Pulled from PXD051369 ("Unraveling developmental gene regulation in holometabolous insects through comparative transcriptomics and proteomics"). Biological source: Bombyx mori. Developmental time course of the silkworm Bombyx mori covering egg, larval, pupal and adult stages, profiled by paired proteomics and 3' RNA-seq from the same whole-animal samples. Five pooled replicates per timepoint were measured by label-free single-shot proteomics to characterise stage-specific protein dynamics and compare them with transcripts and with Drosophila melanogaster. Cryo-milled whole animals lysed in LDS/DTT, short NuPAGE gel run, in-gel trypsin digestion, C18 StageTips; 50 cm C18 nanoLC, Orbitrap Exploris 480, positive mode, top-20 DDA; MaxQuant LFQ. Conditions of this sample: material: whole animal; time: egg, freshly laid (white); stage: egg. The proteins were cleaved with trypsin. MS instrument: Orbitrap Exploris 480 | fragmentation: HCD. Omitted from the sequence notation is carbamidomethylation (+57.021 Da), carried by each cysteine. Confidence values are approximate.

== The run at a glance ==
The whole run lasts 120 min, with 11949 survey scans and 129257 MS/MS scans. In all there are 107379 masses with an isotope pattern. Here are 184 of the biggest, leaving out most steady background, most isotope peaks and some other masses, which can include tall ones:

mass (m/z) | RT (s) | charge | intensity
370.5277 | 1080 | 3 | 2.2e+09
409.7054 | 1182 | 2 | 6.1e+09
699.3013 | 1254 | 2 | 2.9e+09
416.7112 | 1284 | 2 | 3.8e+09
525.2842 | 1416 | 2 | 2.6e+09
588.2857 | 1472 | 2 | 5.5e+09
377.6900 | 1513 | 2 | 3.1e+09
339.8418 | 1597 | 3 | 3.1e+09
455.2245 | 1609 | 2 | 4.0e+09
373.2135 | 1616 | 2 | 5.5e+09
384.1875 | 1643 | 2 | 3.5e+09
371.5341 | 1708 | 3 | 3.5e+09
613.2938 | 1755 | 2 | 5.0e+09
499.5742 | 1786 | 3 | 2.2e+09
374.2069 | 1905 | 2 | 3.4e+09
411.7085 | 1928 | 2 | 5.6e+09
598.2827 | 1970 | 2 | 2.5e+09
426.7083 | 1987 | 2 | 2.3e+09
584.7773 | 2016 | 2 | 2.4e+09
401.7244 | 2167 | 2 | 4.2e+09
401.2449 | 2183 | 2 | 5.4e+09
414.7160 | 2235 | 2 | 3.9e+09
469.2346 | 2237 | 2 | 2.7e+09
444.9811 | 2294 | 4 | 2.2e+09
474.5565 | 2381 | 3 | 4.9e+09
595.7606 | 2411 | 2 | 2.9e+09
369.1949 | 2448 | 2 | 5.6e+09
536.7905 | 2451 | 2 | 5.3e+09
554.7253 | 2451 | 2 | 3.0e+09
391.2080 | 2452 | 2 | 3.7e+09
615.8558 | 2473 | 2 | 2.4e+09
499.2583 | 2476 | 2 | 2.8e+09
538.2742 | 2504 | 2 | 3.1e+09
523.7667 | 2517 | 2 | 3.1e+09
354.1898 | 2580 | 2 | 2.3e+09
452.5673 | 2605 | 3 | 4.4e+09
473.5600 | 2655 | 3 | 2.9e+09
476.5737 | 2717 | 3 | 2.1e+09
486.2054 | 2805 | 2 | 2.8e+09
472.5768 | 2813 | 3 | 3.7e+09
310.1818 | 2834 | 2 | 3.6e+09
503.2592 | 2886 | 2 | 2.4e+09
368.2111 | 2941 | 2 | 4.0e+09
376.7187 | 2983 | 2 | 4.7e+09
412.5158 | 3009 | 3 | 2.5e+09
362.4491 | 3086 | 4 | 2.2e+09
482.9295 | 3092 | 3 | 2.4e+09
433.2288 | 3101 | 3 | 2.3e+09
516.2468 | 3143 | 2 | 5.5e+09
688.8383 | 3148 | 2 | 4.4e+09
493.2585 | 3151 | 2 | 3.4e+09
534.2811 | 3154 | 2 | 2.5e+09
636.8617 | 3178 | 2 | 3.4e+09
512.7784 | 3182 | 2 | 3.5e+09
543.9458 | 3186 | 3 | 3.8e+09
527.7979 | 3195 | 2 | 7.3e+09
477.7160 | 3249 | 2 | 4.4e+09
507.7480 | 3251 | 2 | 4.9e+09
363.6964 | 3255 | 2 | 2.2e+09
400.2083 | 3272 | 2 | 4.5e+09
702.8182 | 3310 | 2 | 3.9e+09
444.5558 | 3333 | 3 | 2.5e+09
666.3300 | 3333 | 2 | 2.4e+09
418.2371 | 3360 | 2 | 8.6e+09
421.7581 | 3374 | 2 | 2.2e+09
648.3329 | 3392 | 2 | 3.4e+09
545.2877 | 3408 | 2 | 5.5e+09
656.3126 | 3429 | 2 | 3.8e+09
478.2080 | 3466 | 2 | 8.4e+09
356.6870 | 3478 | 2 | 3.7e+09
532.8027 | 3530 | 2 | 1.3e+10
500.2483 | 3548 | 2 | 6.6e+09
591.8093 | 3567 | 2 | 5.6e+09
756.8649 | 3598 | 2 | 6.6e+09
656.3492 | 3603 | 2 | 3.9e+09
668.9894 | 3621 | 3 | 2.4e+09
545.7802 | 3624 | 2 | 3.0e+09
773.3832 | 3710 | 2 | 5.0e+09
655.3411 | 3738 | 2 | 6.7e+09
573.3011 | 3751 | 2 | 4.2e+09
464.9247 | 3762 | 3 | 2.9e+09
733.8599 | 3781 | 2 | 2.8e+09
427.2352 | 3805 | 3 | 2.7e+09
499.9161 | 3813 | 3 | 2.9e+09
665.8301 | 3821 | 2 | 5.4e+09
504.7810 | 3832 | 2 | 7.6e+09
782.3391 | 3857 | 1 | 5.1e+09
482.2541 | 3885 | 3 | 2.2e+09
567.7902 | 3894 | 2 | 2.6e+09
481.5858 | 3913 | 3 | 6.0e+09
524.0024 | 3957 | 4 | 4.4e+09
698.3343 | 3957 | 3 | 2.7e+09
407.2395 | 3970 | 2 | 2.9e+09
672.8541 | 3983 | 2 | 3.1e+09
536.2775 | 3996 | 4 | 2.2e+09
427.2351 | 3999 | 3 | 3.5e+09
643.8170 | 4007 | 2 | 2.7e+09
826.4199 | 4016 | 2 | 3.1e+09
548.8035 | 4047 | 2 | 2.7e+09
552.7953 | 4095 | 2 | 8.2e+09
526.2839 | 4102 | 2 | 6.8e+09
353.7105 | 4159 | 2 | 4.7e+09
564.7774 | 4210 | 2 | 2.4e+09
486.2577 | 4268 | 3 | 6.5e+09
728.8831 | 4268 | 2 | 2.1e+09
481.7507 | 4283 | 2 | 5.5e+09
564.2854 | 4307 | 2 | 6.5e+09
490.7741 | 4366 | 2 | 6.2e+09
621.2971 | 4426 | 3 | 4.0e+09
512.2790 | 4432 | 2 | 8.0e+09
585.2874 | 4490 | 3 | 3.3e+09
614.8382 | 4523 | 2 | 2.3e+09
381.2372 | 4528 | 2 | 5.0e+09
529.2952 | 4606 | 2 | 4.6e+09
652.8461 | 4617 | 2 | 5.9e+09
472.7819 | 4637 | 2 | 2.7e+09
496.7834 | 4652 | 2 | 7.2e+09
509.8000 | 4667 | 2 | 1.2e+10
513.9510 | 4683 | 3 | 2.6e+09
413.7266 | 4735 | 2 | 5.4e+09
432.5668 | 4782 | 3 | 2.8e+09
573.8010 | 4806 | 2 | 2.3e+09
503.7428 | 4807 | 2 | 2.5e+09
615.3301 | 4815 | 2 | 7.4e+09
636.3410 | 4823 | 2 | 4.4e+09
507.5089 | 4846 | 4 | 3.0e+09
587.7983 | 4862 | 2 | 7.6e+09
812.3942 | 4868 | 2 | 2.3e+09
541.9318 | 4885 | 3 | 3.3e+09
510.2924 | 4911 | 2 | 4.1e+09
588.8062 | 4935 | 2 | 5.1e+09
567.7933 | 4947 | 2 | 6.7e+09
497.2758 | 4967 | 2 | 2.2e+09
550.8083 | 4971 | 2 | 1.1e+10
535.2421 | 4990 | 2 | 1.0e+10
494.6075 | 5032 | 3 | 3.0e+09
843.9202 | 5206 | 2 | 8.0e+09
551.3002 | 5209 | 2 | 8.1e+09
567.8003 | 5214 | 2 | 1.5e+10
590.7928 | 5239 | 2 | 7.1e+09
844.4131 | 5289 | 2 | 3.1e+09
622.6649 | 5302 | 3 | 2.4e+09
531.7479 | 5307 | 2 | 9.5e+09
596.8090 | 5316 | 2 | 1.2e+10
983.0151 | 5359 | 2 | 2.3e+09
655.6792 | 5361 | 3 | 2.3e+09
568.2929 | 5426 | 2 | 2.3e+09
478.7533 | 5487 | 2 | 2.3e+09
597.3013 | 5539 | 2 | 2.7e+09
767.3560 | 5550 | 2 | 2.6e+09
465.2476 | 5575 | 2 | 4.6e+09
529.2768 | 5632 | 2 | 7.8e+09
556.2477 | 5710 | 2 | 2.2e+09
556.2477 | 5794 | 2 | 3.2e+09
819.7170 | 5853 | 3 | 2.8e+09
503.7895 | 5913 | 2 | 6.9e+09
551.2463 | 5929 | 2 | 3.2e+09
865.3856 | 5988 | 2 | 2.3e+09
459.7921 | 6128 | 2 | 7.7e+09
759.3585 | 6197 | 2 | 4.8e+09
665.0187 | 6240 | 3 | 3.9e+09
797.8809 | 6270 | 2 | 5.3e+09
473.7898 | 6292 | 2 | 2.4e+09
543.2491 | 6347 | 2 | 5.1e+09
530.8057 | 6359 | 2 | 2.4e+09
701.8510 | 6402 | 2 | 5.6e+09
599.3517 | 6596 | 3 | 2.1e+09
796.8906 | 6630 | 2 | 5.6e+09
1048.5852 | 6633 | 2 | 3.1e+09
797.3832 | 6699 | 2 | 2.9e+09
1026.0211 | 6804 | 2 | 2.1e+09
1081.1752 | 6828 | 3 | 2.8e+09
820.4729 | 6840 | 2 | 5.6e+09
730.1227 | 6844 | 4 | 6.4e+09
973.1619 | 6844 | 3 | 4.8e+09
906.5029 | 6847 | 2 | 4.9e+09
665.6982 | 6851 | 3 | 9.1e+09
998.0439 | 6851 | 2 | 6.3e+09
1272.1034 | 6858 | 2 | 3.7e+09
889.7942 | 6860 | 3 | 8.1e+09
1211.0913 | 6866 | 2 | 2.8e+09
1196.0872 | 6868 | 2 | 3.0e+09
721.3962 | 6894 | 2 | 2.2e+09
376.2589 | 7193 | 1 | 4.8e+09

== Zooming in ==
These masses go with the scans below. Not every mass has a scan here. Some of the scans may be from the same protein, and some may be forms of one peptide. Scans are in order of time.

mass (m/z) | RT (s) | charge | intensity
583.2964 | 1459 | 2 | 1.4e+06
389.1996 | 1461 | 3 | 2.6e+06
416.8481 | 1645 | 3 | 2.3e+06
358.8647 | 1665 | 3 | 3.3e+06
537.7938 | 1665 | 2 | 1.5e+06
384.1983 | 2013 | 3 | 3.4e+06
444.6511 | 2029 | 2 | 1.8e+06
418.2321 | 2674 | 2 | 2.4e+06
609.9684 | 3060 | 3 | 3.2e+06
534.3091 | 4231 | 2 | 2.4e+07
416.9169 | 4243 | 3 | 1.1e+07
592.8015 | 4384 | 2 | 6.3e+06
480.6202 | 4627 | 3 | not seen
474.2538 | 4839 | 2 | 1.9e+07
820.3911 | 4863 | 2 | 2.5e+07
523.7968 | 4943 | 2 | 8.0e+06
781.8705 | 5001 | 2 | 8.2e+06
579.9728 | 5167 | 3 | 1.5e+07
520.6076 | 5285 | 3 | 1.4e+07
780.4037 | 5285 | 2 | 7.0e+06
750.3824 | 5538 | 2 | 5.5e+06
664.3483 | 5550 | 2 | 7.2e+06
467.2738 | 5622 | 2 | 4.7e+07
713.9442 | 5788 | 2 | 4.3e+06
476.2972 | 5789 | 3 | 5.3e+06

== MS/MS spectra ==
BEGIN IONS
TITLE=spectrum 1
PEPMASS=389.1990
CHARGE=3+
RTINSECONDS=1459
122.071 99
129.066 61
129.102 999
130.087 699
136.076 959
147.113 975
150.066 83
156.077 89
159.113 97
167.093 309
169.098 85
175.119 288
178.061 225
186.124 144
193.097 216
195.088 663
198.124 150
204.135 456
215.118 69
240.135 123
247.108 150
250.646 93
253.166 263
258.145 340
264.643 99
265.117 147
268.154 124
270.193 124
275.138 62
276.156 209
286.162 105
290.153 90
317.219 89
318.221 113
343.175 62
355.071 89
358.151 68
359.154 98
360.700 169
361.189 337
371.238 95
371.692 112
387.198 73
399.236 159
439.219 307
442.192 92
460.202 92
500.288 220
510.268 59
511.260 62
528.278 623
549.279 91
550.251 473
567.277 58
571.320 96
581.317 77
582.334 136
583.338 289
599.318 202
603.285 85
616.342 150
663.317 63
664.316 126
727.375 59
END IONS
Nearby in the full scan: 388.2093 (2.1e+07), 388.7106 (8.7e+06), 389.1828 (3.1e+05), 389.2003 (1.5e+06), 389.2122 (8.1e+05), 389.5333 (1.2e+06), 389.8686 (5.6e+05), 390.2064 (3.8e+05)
Annotation: 129.102 (y1-H2O); 147.113 (y1); 136.076 (immonium Y); 130.087 (y1-NH3); 528.278 (b4); 550.251 (y4-NH3); 258.145 (y2-H2O); 439.219 (y3); 253.166 (b2-NH3); 276.156 (y2); 599.318 (b5); 399.236 (b3); 270.193 (b2); 264.643 (b4++); 571.320 (a5); 371.238 (a3); 275.138 (y4-H2O++); 727.375 (b6); 510.268 (b4-H2O); 567.277 (y4)
Putative IDs:
#1 LREEAQYEK (99%)

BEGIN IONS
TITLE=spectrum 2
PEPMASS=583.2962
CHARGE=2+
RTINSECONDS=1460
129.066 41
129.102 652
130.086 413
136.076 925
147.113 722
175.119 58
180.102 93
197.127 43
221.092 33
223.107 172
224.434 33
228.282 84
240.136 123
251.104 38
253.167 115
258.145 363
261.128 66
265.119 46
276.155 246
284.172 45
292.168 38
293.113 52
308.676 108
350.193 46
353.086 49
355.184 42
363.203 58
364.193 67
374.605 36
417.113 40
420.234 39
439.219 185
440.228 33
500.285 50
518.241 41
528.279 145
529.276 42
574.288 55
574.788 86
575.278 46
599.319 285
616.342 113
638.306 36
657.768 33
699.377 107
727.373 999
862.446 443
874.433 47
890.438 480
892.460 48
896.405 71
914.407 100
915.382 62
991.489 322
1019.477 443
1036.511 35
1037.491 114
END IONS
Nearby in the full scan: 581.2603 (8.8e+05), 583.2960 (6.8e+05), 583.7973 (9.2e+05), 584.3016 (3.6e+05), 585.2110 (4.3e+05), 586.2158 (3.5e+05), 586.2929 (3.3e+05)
The same neutral mass as scan 1, at another charge and at about the same time. Recurring here: that scan's b4, b5, b6, y1, y2 and y3.
Annotation: 727.373 (b6); 136.076 (immonium Y); 147.113 (y1); 129.102 (y1-H2O); 890.438 (b7); 862.446 (a7); 1019.477 (b8); 130.086 (y1-NH3); 258.145 (y2-H2O); 991.489 (a8); 599.319 (b5); 276.155 (y2); 439.219 (y3); 528.279 (b4); 253.167 (b2-NH3); 699.377 (a6); 574.788 (parent-NH3++); 896.405 (y7); 364.193 (b6++); 574.288 (parent-H2O++); 293.113 (int(YE)); 500.285 (a4); 265.119 (int(YE-CO)); 355.184 (b6-H2O++); 518.241 (y8-NH3++); 638.306 (y5)
Putative IDs:
#1 LREEAQYEK (99%)

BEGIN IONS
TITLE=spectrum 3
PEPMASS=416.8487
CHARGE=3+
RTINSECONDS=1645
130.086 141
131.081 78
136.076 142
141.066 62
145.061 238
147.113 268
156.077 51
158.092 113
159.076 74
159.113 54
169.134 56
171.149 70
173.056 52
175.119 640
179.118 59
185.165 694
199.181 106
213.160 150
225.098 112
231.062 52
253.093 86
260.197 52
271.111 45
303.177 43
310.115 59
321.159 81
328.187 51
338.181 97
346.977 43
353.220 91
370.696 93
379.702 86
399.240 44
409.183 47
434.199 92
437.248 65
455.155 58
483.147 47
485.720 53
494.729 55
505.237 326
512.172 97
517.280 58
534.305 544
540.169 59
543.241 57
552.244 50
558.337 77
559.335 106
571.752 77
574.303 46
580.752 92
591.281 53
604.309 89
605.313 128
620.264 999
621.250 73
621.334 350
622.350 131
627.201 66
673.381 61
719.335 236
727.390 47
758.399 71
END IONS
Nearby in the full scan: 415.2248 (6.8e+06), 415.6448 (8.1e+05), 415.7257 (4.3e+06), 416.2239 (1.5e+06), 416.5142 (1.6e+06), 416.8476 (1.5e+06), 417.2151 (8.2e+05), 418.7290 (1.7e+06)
Annotation: 175.119 (y1); 534.305 (y4); 621.334 (y5); 145.061 (b2); 136.076 (immonium Y); 605.313 (y5-NH3 13C); 158.092 (y1-NH3); 338.181 (y2); 370.696 (y6-H2O++); 580.752 (y10++); 604.309 (y5-NH3); 379.702 (y6++); 321.159 (y2-NH3); 571.752 (y10-H2O++); 758.399 (y6); 627.201 (b6); 437.248 (y3); 455.155 (int(DDHS)); 517.280 (y4-NH3); 543.241 (y9-H2O++); 494.729 (y8++); 485.720 (y8-H2O++); 552.244 (y9++); 483.147 (int(DDDH))
Putative IDs:
#1 SGDDDHSPVYR via the M+1 peak (99%)

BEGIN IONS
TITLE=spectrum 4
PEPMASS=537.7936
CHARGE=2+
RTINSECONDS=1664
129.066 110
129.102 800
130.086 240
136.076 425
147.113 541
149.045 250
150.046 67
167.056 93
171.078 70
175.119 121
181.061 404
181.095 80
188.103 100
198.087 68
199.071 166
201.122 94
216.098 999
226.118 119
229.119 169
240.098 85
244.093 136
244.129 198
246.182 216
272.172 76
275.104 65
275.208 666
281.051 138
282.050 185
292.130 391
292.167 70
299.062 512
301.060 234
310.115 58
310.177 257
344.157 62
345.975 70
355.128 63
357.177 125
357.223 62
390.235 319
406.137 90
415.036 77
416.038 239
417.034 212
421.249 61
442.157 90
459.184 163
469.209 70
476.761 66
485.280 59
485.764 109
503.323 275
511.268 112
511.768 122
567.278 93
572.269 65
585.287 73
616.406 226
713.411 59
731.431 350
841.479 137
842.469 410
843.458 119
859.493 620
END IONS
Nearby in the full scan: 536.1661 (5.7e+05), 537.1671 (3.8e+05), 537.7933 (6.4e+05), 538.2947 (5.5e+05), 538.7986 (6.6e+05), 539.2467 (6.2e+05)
Annotation: 216.098 (b2); 129.102 (y1-H2O); 275.208 (y2); 859.493 (y7); 147.113 (y1); 842.469 (y7-NH3); 731.431 (y6); 390.235 (y3); 503.323 (y4); 130.086 (y1-NH3); 616.406 (y5); 244.129 (int(DK)); 229.119 (int(DI)); 199.071 (b2-NH3); 459.184 (b4); 841.479 (y7-H2O); 244.093 (int(QD)); 357.177 (int(QDI)); 485.764 (y8-NH3++); 188.103 (a2); 201.122 (int(DI-CO)); 442.157 (b4-NH3); 198.087 (b2-H2O); 572.269 (b5); 344.157 (b3)
Putative IDs:
#1 SQQDIIDKK (99%)

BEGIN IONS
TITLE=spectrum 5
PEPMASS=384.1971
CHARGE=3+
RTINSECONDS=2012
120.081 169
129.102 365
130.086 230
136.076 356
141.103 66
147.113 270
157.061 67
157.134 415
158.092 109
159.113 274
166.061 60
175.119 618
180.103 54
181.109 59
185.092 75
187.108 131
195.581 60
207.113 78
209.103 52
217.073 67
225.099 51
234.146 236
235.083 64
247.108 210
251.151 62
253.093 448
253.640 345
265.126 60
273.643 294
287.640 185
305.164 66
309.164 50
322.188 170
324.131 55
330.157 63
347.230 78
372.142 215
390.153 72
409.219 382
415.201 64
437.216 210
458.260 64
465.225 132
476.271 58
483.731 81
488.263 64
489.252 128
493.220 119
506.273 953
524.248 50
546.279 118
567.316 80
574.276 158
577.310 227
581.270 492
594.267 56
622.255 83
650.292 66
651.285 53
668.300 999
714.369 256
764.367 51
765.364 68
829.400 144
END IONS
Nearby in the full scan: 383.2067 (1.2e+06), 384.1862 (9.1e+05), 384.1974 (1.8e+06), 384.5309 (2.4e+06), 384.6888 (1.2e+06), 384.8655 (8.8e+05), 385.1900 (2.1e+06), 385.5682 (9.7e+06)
Annotation: 506.273 (y4); 175.119 (y1); 253.093 (int(HD)); 157.134 (a2); 409.219 (y3); 253.640 (y4++); 714.369 (y6); 577.310 (y5); 437.216 (b4); 287.640 (b5++); 322.188 (b3); 120.081 (immonium F); 574.276 (b5); 829.400 (b8); 546.279 (a5); 158.092 (y1-NH3); 483.731 (y8++); 185.092 (int(PS)); 390.153 (int(HDH)); 305.164 (y2-NH3); 488.263 (y4-H2O); 415.201 (b8++); 251.151 (int(LH)); 181.109 (int(HA-CO)); 324.131 (int(DHA)); 209.103 (int(HA)); 225.099 (int(HD-CO))
Putative IDs:
#1 ALHDHAPSFR (99%)

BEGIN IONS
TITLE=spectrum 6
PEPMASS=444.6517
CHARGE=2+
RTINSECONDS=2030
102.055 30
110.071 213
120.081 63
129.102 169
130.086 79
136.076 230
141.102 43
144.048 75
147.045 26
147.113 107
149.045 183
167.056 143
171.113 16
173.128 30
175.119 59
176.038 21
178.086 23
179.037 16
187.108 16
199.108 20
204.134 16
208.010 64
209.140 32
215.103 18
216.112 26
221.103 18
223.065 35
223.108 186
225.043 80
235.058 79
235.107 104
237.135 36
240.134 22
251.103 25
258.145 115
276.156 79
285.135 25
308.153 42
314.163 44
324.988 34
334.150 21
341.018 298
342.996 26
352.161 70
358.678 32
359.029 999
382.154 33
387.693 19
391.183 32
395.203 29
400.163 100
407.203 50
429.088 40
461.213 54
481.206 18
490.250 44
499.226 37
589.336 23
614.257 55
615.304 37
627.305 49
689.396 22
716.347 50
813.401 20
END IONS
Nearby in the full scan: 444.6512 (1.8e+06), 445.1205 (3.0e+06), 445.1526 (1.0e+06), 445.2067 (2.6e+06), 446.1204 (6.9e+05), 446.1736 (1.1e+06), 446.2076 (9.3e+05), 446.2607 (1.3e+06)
Annotation: no ion series assigned
Putative IDs: not identified
Seems to contain ions of: DFHVDEK (2+), giving 147.113 (y1); 276.156 (y2); 391.183 (y3); 400.163 (b3); 490.250 (y4); 499.226 (b4); 614.257 (b5); 627.305 (y5)

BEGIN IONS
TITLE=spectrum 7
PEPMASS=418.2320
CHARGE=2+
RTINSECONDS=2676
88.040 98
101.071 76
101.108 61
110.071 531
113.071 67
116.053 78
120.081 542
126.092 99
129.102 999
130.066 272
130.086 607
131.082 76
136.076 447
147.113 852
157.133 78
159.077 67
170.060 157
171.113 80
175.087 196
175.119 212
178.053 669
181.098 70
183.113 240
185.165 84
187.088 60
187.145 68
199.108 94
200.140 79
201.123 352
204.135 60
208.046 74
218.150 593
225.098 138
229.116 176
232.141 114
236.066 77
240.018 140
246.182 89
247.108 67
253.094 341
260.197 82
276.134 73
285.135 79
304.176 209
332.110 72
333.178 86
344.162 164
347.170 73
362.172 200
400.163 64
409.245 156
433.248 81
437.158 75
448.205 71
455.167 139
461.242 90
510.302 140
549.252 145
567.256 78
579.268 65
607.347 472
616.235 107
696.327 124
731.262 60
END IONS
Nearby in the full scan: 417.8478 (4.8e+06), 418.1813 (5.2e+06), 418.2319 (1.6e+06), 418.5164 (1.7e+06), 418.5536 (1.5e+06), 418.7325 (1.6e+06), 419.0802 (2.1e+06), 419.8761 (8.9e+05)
Annotation: 129.102 (y1-H2O); 147.113 (y1); 130.086 (y1-NH3); 607.347 (y5); 136.076 (immonium Y); 201.123 (a2); 304.176 (y5++); 362.172 (int(PTY)); 229.116 (b2); 344.162 (int(PTY-H2O)); 409.245 (y3); 88.040 (immonium D); 461.242 (int(PTYV)); 246.182 (y2); 101.108 (immonium K)
Putative IDs:
#1 LDPTYVK (75%)
#2 something unlisted (25%)

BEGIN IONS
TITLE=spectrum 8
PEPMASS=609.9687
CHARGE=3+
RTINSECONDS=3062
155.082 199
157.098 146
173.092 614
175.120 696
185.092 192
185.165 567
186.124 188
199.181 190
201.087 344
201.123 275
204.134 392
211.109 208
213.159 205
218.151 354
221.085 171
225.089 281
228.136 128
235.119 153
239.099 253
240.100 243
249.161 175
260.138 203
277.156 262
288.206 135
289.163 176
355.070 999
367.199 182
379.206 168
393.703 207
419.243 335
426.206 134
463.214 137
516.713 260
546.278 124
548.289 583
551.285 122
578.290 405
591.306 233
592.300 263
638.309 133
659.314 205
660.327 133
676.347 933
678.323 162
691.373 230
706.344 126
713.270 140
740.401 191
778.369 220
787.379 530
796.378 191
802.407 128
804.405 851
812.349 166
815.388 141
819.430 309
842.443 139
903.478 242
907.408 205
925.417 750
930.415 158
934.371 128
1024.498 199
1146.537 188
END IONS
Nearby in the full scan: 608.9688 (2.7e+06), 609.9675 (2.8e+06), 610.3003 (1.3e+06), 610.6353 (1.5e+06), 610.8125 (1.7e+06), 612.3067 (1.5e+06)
Annotation: 676.347 (y5); 804.405 (y6); 925.417 (b8); 175.120 (y1); 548.289 (y4); 185.165 (a2); 787.379 (y6-NH3); 419.243 (y3); 903.478 (y7); 778.369 (b7-H2O); 393.703 (y6-H2O++); 213.159 (b2); 907.408 (b8-H2O); 659.314 (y5-NH3); 1024.498 (b9); 796.378 (b7); 463.214 (b8++); 288.206 (y2); 638.309 (b5); 228.136 (int(VQ))
Putative IDs:
#1 IVQHCGTEVQQEMLR (99%)

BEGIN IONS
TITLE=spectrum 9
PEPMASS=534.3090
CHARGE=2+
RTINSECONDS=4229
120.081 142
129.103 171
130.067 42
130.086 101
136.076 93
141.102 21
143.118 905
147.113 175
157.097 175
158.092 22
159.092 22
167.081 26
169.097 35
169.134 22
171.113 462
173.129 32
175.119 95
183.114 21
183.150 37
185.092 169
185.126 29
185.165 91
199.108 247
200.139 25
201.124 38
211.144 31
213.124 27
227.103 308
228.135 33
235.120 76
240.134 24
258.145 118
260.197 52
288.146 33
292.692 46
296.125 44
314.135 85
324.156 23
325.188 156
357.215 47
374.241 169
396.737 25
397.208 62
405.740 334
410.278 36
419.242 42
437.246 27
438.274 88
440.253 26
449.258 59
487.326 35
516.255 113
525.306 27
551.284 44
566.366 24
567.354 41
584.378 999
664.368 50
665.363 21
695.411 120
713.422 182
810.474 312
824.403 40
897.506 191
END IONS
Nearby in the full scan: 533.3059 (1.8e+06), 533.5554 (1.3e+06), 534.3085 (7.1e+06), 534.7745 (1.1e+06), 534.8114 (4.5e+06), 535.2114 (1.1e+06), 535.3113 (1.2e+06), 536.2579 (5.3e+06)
Annotation: 584.378 (y5); 143.118 (a2); 171.113 (b2); 405.740 (y7++); 810.474 (y7); 227.103 (int(PE)); 199.108 (int(PE-CO)); 897.506 (y8); 713.422 (y6); 157.097 (int(SP-CO)); 147.113 (y1); 129.103 (y1-H2O); 374.241 (y3); 185.092 (int(SP)); 325.188 (int(PIN)); 695.411 (y6-H2O); 258.145 (b3); 130.086 (y1-NH3); 438.274 (int(PINL)); 314.135 (int(SPE)); 449.258 (y8++); 260.197 (y2); 664.368 (int(PEPINL)); 357.215 (y6++); 292.692 (y5++); 296.125 (int(SPE-H2O)); 551.284 (int(PEPIN)); 567.354 (y5-NH3); 201.124 (int(IS)); 183.150 (int(PI-CO)); 487.326 (y4); 228.135 (int(IN)); 173.129 (int(IS-CO)); 211.144 (int(PI)); 525.306 (parent-H2O++); 167.081 (int(SP-H2O)); 440.253 (y8-H2O++); 396.737 (y7-H2O++); 200.139 (int(IN-CO)); 240.134 (b3-H2O); 324.156 (int(PEP)); 183.114 (int(IS-H2O))
Putative IDs:
#1 GISPEPINLK (99%)

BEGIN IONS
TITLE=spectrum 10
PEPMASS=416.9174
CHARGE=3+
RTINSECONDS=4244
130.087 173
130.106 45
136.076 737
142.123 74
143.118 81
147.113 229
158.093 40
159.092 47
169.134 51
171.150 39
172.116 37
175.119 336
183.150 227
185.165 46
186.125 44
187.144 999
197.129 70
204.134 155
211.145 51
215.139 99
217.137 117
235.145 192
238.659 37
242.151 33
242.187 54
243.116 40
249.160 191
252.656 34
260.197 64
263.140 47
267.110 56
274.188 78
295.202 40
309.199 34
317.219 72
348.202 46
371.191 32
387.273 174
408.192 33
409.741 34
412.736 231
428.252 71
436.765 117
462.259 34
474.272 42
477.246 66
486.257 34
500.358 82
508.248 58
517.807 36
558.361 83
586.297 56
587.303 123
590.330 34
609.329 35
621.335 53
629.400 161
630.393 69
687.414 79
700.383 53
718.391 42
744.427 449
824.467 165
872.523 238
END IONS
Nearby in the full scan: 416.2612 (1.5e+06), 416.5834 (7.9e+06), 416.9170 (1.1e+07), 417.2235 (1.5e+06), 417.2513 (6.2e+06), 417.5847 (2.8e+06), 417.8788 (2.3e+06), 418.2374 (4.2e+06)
Annotation: 187.144 (a2); 412.736 (y7++); 147.113 (y1); 130.087 (y1-NH3); 824.467 (y7); 204.134 (y2); 215.139 (b2); 558.361 (y5); 687.414 (y6); 317.219 (y3); 428.252 (y4-NH3); 197.129 (b2-H2O); 477.246 (int(PIHE)); 348.202 (int(PIH)); 186.125 (y2-H2O); 718.391 (int(PIHEIQ)); 517.807 (y9++); 590.330 (int(PIHEI)); 371.191 (int(EIQ))
Putative IDs:
#1 TIPIHEIQLGK (99%)

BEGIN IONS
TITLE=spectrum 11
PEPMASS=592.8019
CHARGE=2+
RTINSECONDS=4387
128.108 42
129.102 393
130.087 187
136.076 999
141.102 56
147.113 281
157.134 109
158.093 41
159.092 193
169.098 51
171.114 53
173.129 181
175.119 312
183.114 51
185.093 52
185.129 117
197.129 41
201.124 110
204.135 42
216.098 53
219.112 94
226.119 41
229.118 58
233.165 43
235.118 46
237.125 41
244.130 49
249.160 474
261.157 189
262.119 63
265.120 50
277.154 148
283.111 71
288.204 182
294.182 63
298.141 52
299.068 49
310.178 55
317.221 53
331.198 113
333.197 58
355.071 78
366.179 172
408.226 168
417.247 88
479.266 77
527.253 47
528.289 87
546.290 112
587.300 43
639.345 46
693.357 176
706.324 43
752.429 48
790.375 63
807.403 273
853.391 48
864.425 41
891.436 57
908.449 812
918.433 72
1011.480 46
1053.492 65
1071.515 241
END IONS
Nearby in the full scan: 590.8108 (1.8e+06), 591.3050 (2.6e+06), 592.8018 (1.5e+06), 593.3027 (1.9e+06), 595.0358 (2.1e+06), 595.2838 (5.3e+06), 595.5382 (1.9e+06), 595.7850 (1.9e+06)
Annotation: 136.076 (immonium Y); 908.449 (y7); 249.160 (a2); 175.119 (y1); 807.403 (y6); 1071.515 (y8); 288.204 (y2); 693.357 (y5); 277.154 (b2); 546.290 (y4); 417.247 (y3); 262.119 (int(NF)); 790.375 (y6-NH3); 216.098 (int(TN)); 265.120 (int(YT)); 527.253 (y8-H2O++); 237.125 (int(YT-CO)); 158.093 (y1-NH3)
Putative IDs:
#1 IYTNFEEIR (99%)

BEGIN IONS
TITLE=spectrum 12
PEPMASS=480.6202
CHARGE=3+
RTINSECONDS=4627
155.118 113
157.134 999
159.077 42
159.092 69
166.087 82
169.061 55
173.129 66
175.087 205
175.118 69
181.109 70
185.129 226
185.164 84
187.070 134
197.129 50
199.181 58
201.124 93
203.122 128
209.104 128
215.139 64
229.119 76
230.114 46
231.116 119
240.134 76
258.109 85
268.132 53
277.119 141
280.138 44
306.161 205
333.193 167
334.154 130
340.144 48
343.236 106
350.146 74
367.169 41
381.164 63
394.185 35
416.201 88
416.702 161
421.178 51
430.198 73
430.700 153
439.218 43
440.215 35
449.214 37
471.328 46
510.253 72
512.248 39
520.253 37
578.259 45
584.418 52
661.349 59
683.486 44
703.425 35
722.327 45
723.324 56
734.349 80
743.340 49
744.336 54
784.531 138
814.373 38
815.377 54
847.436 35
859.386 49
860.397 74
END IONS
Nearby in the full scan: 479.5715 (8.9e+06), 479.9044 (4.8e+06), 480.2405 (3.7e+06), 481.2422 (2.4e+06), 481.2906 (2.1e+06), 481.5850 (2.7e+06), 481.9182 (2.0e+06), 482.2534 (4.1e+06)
Annotation: 784.531 (y7); 187.070 (b2); 343.236 (y3); 169.061 (b2-H2O); 268.132 (b3-H2O); 584.418 (y5); 471.328 (y4); 683.486 (y6); 159.077 (a2)
Putative IDs:
#1 EGVGEAITVLKPVK (90%)

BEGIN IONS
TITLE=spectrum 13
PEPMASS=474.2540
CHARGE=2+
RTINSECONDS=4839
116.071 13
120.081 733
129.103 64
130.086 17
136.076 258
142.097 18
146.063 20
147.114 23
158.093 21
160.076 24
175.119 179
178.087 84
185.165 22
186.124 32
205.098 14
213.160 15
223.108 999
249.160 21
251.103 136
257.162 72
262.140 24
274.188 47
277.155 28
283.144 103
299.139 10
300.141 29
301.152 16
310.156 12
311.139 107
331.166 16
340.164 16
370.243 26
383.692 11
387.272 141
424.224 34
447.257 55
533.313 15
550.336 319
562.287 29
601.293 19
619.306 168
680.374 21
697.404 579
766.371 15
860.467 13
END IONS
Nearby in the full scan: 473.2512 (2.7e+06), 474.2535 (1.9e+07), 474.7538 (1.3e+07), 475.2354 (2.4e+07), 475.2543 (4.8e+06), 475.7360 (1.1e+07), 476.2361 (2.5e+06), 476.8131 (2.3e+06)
Annotation: 223.108 (a2); 120.081 (immonium F); 697.404 (y5); 550.336 (y4); 136.076 (immonium Y); 175.119 (y1); 387.272 (y3); 251.103 (b2); 311.139 (int(YF)); 283.144 (int(YF-CO)); 257.162 (y2-NH3); 274.188 (y2); 424.224 (int(FYI)); 277.155 (int(YI)); 370.243 (y3-NH3); 185.165 (int(IV-CO)); 249.160 (int(YI-CO)); 680.374 (y5-NH3); 158.093 (y1-NH3); 213.160 (int(IV)); 533.313 (y4-NH3); 860.467 (y6)
Putative IDs:
#1 SYFYIVR (98%)

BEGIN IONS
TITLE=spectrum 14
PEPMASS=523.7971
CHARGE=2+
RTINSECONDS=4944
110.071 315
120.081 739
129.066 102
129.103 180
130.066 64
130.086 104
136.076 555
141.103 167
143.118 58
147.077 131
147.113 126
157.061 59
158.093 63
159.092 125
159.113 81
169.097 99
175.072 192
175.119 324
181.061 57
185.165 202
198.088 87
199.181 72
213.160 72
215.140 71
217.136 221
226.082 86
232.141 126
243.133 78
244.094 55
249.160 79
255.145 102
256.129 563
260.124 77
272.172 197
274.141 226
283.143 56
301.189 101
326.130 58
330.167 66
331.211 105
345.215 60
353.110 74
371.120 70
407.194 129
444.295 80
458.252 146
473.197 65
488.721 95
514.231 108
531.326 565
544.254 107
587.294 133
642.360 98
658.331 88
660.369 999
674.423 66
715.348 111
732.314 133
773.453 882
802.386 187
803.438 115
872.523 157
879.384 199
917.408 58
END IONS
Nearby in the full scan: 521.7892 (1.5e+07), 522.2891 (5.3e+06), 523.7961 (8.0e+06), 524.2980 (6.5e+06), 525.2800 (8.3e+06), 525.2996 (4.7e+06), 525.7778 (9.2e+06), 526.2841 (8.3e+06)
Annotation: 660.369 (y6); 773.453 (y7); 531.326 (y5); 256.129 (b3-H2O); 175.119 (y1); 274.141 (b3); 185.165 (int(VI-CO)); 175.072 (b2); 872.523 (y8); 147.077 (a2); 232.141 (y2); 331.211 (y3); 642.360 (y6-H2O); 444.295 (y4); 243.133 (int(IE)); 213.160 (int(VI)); 215.140 (int(IE-CO)); 330.167 (int(IES)); 158.093 (y1-NH3); 157.061 (b2-H2O)
Putative IDs:
#1 SSVIESLVGR (99%)

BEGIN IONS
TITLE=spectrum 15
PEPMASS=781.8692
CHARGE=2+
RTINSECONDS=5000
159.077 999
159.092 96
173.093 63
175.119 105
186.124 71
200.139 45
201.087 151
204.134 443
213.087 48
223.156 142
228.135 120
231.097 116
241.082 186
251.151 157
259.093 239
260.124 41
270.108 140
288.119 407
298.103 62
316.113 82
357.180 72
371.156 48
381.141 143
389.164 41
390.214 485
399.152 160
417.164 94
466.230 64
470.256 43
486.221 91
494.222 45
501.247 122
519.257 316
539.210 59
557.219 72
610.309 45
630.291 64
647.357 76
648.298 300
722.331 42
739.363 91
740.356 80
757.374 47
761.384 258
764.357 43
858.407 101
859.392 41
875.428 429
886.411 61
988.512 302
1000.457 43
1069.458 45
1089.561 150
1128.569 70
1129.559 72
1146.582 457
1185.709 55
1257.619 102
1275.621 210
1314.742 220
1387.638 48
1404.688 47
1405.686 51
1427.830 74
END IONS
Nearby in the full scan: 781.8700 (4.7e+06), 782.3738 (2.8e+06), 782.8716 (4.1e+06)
Annotation: 159.077 (b2); 390.214 (y3); 1146.582 (y10); 204.134 (y2); 875.428 (y7); 288.119 (b3); 519.257 (y4); 988.512 (y8); 648.298 (y5); 761.384 (y6); 259.093 (int(EE)); 1275.621 (y11); 241.082 (int(EE-H2O)); 399.152 (b4-H2O); 201.087 (int(AE)); 1089.561 (y9); 270.108 (b3-H2O); 501.247 (y4-H2O); 228.135 (int(LN)); 231.097 (int(EE-CO)); 1257.619 (y11-H2O); 858.407 (y7-NH3); 159.092 (immonium W); 417.164 (b4); 486.221 (int(NLEE)); 316.113 (int(EEG)); 557.219 (b6-H2O); 357.180 (int(NLE)); 1129.559 (y10-NH3); 186.124 (y2-H2O); 1128.569 (y10-H2O); 630.291 (y5-H2O); 173.093 (int(AE-CO)); 298.103 (int(EEG-H2O)); 1387.638 (y12-NH3); 200.139 (int(LN-CO)); 389.164 (a4); 260.124 (a3)
Putative IDs:
#1 SAEEGTLNLEEWGK (99%)

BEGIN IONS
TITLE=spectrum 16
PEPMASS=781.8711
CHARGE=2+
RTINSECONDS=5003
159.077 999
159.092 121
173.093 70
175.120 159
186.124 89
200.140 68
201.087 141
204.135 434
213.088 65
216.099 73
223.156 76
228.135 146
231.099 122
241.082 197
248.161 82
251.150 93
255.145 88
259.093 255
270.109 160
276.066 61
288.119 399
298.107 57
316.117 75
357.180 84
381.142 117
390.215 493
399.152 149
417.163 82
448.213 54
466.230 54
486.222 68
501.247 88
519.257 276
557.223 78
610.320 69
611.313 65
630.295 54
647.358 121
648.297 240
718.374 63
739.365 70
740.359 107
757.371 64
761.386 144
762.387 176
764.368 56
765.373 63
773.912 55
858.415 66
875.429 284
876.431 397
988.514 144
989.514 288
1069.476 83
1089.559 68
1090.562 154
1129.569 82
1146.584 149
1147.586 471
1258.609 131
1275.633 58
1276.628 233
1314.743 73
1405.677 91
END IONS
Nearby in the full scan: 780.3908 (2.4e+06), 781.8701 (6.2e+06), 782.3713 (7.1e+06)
Same precursor as scan 15 and at about the same time. Shared peaks include that scan's y4, y5, y6, y7, y8, y9, y10 and y11.
Annotation: 159.077 (b2); 390.215 (y3); 204.135 (y2); 288.119 (b3); 875.429 (y7); 519.257 (y4); 259.093 (int(EE)); 648.297 (y5); 241.082 (int(EE-H2O)); 270.109 (b3-H2O); 1146.584 (y10); 399.152 (b4-H2O); 228.135 (int(LN)); 988.514 (y8); 761.386 (y6); 201.087 (int(AE)); 1258.609 (y11-NH3); 231.099 (int(EE-CO)); 159.092 (immonium W); 186.124 (y2-H2O); 501.247 (y4-H2O); 357.180 (int(NLE)); 417.163 (b4); 557.223 (b6-H2O); 316.117 (int(EEG)); 173.093 (int(AE-CO)); 200.140 (int(LN-CO)); 486.222 (int(NLEE)); 1089.559 (y9); 1275.633 (y11); 298.107 (int(EEG-H2O)); 630.295 (y5-H2O)
Putative IDs:
#1 SAEEGTLNLEEWGK (99%)

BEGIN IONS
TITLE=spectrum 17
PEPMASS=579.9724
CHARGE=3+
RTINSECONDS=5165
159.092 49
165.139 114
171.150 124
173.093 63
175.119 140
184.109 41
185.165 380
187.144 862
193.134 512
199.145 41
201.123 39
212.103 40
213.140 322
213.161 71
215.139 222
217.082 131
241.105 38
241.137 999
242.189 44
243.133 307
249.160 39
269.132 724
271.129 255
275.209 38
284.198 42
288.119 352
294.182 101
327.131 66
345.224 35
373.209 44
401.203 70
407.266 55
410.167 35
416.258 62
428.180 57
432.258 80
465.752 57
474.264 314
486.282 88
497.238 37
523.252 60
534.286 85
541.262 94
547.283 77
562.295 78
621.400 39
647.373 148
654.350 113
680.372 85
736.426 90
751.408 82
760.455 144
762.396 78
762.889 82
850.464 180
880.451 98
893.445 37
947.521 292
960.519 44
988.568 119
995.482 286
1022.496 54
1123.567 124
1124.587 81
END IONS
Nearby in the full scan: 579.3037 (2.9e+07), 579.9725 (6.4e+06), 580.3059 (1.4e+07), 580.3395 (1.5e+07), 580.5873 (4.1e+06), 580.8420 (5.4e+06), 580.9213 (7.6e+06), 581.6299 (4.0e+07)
Annotation: 187.144 (a2); 288.119 (int(TDA)); 995.482 (y8); 215.139 (b2); 175.119 (y1); 1123.567 (y9); 654.350 (y11++); 880.451 (y7); 680.372 (y5); 751.408 (y6); 562.295 (y9++); 401.203 (int(ITDA)); 416.258 (y3)
Putative IDs:
#1 TITDALKDEATYLQR (99%)

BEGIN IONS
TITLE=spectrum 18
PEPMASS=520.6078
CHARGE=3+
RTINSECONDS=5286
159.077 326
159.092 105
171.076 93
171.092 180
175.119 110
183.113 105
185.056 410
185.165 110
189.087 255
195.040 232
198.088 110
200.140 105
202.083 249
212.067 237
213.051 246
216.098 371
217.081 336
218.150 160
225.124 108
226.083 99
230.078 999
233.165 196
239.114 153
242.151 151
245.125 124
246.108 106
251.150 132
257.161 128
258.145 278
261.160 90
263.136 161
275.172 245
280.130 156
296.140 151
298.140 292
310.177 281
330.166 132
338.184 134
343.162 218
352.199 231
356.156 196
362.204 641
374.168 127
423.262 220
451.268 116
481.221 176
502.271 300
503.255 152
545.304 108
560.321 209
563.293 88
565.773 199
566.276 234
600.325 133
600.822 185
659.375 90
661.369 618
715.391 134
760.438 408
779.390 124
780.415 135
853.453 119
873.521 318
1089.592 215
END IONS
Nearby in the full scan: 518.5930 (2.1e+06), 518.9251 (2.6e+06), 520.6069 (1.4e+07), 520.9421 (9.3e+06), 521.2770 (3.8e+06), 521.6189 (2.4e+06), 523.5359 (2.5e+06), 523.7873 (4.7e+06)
Annotation: 230.078 (b2); 661.369 (y5); 760.438 (y6); 873.521 (y7); 310.177 (y2); 202.083 (a2); 213.051 (b2-NH3); 212.067 (b2-H2O); 352.199 (int(THL)); 423.262 (y3); 343.162 (b3); 1089.592 (y9); 560.321 (y4); 600.822 (y10-NH3++); 338.184 (int(VTH)); 600.325 (y10-H2O++); 330.166 (int(SEL)); 451.268 (int(LVTH)); 545.304 (y9++)
Putative IDs:
#1 DNLQSELVTHLYK (99%)

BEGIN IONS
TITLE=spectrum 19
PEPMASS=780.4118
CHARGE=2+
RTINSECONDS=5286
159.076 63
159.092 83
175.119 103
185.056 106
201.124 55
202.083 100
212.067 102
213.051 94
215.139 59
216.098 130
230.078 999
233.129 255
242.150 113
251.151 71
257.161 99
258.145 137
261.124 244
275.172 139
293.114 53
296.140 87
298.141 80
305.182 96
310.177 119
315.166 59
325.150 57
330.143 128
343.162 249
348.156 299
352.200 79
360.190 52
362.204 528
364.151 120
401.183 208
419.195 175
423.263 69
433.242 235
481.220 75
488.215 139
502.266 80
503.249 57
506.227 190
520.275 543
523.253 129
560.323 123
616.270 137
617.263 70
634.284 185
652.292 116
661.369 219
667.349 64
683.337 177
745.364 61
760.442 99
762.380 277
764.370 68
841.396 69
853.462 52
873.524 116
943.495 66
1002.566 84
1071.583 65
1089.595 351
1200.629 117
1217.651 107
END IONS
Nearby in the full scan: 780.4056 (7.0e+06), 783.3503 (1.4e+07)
The same neutral mass as scan 18, in a different charge state and at about the same time. Shared peaks include that scan's b3, y2, y3, y4, y5, y6, y7 and y9.
Annotation: 230.078 (b2); 1089.595 (y9); 343.162 (b3); 661.369 (y5); 560.323 (y4); 310.177 (y2); 1200.629 (y10-NH3); 873.524 (y7); 1217.651 (y10); 212.067 (b2-H2O); 202.083 (a2); 760.442 (y6); 213.051 (b2-NH3); 1002.566 (y8); 352.200 (int(THL)); 423.263 (y3); 1071.583 (y9-H2O); 315.166 (a3); 325.150 (b3-H2O)
Putative IDs:
#1 DNLQSELVTHLYK (90%)

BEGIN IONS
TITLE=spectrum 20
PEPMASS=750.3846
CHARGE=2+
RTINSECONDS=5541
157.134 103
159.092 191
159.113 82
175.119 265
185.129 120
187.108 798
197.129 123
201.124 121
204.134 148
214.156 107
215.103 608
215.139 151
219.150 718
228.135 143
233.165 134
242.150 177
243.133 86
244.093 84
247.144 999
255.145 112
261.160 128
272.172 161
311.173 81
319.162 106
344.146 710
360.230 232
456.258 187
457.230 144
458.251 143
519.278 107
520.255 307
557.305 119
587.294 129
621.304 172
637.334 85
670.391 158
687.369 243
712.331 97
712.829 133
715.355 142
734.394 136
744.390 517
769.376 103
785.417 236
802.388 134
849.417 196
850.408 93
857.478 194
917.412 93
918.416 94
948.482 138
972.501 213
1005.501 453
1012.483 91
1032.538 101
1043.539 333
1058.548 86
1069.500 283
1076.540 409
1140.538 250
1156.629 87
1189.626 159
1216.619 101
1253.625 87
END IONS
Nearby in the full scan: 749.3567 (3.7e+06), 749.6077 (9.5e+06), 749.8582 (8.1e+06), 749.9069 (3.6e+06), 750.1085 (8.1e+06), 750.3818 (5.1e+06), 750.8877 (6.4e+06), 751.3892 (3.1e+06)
Annotation: 187.108 (a2); 344.146 (b3); 215.103 (b2); 744.390 (y8); 1043.539 (y11); 687.369 (y7); 972.501 (y10); 857.478 (y9); 204.134 (y2); 457.230 (b4); 519.278 (y5); 319.162 (y3); 1156.629 (y12)
Putative IDs:
#1 DVEIADIGPASLDGK (99%)

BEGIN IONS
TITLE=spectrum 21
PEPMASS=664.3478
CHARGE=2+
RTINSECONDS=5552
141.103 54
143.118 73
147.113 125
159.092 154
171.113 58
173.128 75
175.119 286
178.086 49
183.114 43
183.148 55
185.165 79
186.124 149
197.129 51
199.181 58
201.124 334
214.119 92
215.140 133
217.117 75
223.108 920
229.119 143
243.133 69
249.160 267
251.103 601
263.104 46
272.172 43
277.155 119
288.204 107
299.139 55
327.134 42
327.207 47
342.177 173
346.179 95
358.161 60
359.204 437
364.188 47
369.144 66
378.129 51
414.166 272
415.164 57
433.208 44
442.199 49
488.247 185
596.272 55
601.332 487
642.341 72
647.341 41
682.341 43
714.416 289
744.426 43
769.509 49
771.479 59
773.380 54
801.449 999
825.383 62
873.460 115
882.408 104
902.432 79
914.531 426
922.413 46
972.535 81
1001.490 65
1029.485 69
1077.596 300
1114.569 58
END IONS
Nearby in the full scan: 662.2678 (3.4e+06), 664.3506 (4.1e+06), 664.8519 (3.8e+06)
Annotation: 801.449 (y7); 223.108 (a2); 251.103 (b2); 601.332 (y5); 359.204 (y3); 914.531 (y8); 201.124 (int(LS)); 1077.596 (y9); 714.416 (y6); 175.119 (y1); 414.166 (b3); 249.160 (int(YL-CO)); 488.247 (y4); 342.177 (y3-NH3); 215.140 (int(IE-CO)); 277.155 (int(YL)); 346.179 (int(YLS-H2O)); 173.128 (int(LS-CO)); 243.133 (int(IE)); 299.139 (int(YY-CO)); 596.272 (b5-H2O); 364.188 (int(YLS)); 183.114 (int(LS-H2O)); 327.134 (int(YY))
Putative IDs:
#1 SYYLSIIEPSR (99%)

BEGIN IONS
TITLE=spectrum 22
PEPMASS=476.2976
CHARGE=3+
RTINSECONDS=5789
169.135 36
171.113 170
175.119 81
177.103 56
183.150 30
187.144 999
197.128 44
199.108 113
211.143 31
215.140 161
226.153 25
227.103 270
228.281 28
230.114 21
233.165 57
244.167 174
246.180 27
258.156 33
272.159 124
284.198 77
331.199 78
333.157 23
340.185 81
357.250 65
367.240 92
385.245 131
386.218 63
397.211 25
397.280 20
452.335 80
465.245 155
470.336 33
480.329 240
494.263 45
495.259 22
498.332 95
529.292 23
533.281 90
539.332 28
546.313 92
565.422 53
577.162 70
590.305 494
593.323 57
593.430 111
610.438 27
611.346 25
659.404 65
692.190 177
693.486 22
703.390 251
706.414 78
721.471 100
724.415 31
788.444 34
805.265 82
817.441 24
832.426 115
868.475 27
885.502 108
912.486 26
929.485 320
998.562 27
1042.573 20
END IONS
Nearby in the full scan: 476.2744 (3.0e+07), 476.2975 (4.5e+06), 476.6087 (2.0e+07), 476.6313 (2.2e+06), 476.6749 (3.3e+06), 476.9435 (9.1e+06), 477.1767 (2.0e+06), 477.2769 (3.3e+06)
Annotation: 480.329 (b4); 244.167 (y2); 721.471 (b6); 367.240 (b3); 175.119 (b3-H2O++); 452.335 (a4); 706.414 (y6); 331.199 (y3); 593.323 (y5); 494.263 (y4); 226.153 (y2-H2O); 817.441 (y7-NH3)
Putative IDs:
#1 RPLILQLVYSPK (99%)

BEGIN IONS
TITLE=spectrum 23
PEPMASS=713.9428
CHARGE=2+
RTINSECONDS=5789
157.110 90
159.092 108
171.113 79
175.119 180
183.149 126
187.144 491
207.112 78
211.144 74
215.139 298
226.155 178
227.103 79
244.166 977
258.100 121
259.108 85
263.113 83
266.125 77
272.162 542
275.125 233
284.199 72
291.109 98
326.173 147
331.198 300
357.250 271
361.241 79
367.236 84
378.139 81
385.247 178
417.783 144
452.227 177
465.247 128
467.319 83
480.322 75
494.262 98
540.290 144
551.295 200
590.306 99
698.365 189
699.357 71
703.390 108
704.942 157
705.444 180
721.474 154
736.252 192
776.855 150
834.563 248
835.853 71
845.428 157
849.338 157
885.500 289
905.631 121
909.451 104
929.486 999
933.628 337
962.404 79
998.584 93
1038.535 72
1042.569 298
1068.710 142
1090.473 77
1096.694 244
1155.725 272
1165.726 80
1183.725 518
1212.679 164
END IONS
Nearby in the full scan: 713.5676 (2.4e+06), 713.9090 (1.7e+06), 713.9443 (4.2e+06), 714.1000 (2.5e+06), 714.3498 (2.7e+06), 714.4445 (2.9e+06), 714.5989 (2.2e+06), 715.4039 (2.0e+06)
The same neutral mass as scan 22, in a different charge state and at about the same time. The peaks in common include scan 22's b6, y2, y3 and y4.
Annotation: 244.166 (y2); 1183.725 (b10); 933.628 (b8); 331.198 (y3); 1155.725 (y10-H2O); 834.563 (b7); 1096.694 (b9); 705.444 (parent-H2O++ 13C); 226.155 (y2-H2O); 704.942 (parent-H2O++); 721.474 (b6); 417.783 (b7++); 905.631 (a8); 494.262 (y4); 467.319 (b8++); 1165.726 (b10-H2O); 361.241 (b6++)
Putative IDs:
#1 RPLILQLVYSPK (99%)

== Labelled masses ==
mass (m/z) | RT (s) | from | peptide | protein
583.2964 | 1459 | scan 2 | LREEAQYEK | RNA polymerase II-associated protein 3 (A0A8R2R2J7)
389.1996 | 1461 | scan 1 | LREEAQYEK | RNA polymerase II-associated protein 3 (A0A8R2R2J7)
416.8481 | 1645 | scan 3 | SGDDDHSPVYR via the M+1 peak | dynamin GTPase (A0A8R2M1A6)
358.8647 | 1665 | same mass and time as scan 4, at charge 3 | SQQDIIDKK | dynamin GTPase (A0A8R2M1A6)
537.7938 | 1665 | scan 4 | SQQDIIDKK | dynamin GTPase (A0A8R2M1A6)
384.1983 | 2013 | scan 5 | ALHDHAPSFR | RNA polymerase II-associated protein 3 (A0A8R2R2J7)
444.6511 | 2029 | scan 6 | not assigned | -
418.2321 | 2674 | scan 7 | LDPTYVK (uncertain) | RNA polymerase II-associated protein 3 (A0A8R2R2J7), if the peptide is right
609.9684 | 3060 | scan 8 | IVQHCGTEVQQEMLR | dynamin GTPase (A0A8R2M1A6)
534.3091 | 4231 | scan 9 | GISPEPINLK | dynamin GTPase (A0A8R2M1A6)
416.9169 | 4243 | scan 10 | TIPIHEIQLGK | RNA polymerase II-associated protein 3 (A0A8R2R2J7)
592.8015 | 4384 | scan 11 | IYTNFEEIR | dynamin GTPase (A0A8R2M1A6)
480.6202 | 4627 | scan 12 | EGVGEAITVLKPVK | RNA polymerase II-associated protein 3 (A0A8R2R2J7)
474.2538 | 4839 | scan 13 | SYFYIVR | dynamin GTPase (A0A8R2M1A6)
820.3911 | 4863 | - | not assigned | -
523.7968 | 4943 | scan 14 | SSVIESLVGR | dynamin GTPase (A0A8R2M1A6)
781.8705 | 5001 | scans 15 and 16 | SAEEGTLNLEEWGK | dynamin GTPase (A0A8R2M1A6)
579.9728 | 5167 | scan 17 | TITDALKDEATYLQR | dynamin GTPase (A0A8R2M1A6)
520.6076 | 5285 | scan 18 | DNLQSELVTHLYK | dynamin GTPase (A0A8R2M1A6)
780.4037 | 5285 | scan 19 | DNLQSELVTHLYK | dynamin GTPase (A0A8R2M1A6)
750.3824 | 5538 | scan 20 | DVEIADIGPASLDGK | RNA polymerase II-associated protein 3 (A0A8R2R2J7)
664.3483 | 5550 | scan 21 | SYYLSIIEPSR | RNA polymerase II-associated protein 3 (A0A8R2R2J7)
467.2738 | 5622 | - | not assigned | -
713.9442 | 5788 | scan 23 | RPLILQLVYSPK | dynamin GTPase (A0A8R2M1A6)
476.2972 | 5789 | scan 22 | RPLILQLVYSPK | dynamin GTPase (A0A8R2M1A6)

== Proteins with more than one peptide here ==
- Scans 1, 2, 5, 10, 12, 20 and 21: 6 peptides of RNA polymerase II-associated protein 3 (693089, A0A8R2R2J7). These scans cover residues 89-103, 113-121, 283-296, 309-319, 406-416 and 436-445 of its 504 residues. Scan 7 may belong here too.
- Scans 3, 4, 8, 9, 11, 13, 14, 15, 16, 17, 18, 19, 22 and 23: 11 peptides of dynamin GTPase (A0A8R2M1A6). These scans cover residues 39-48, 61-72, 79-92, 100-108, 124-133, 248-271, 442-456, 514-524, 667-673 and 694-706 of its 750 residues.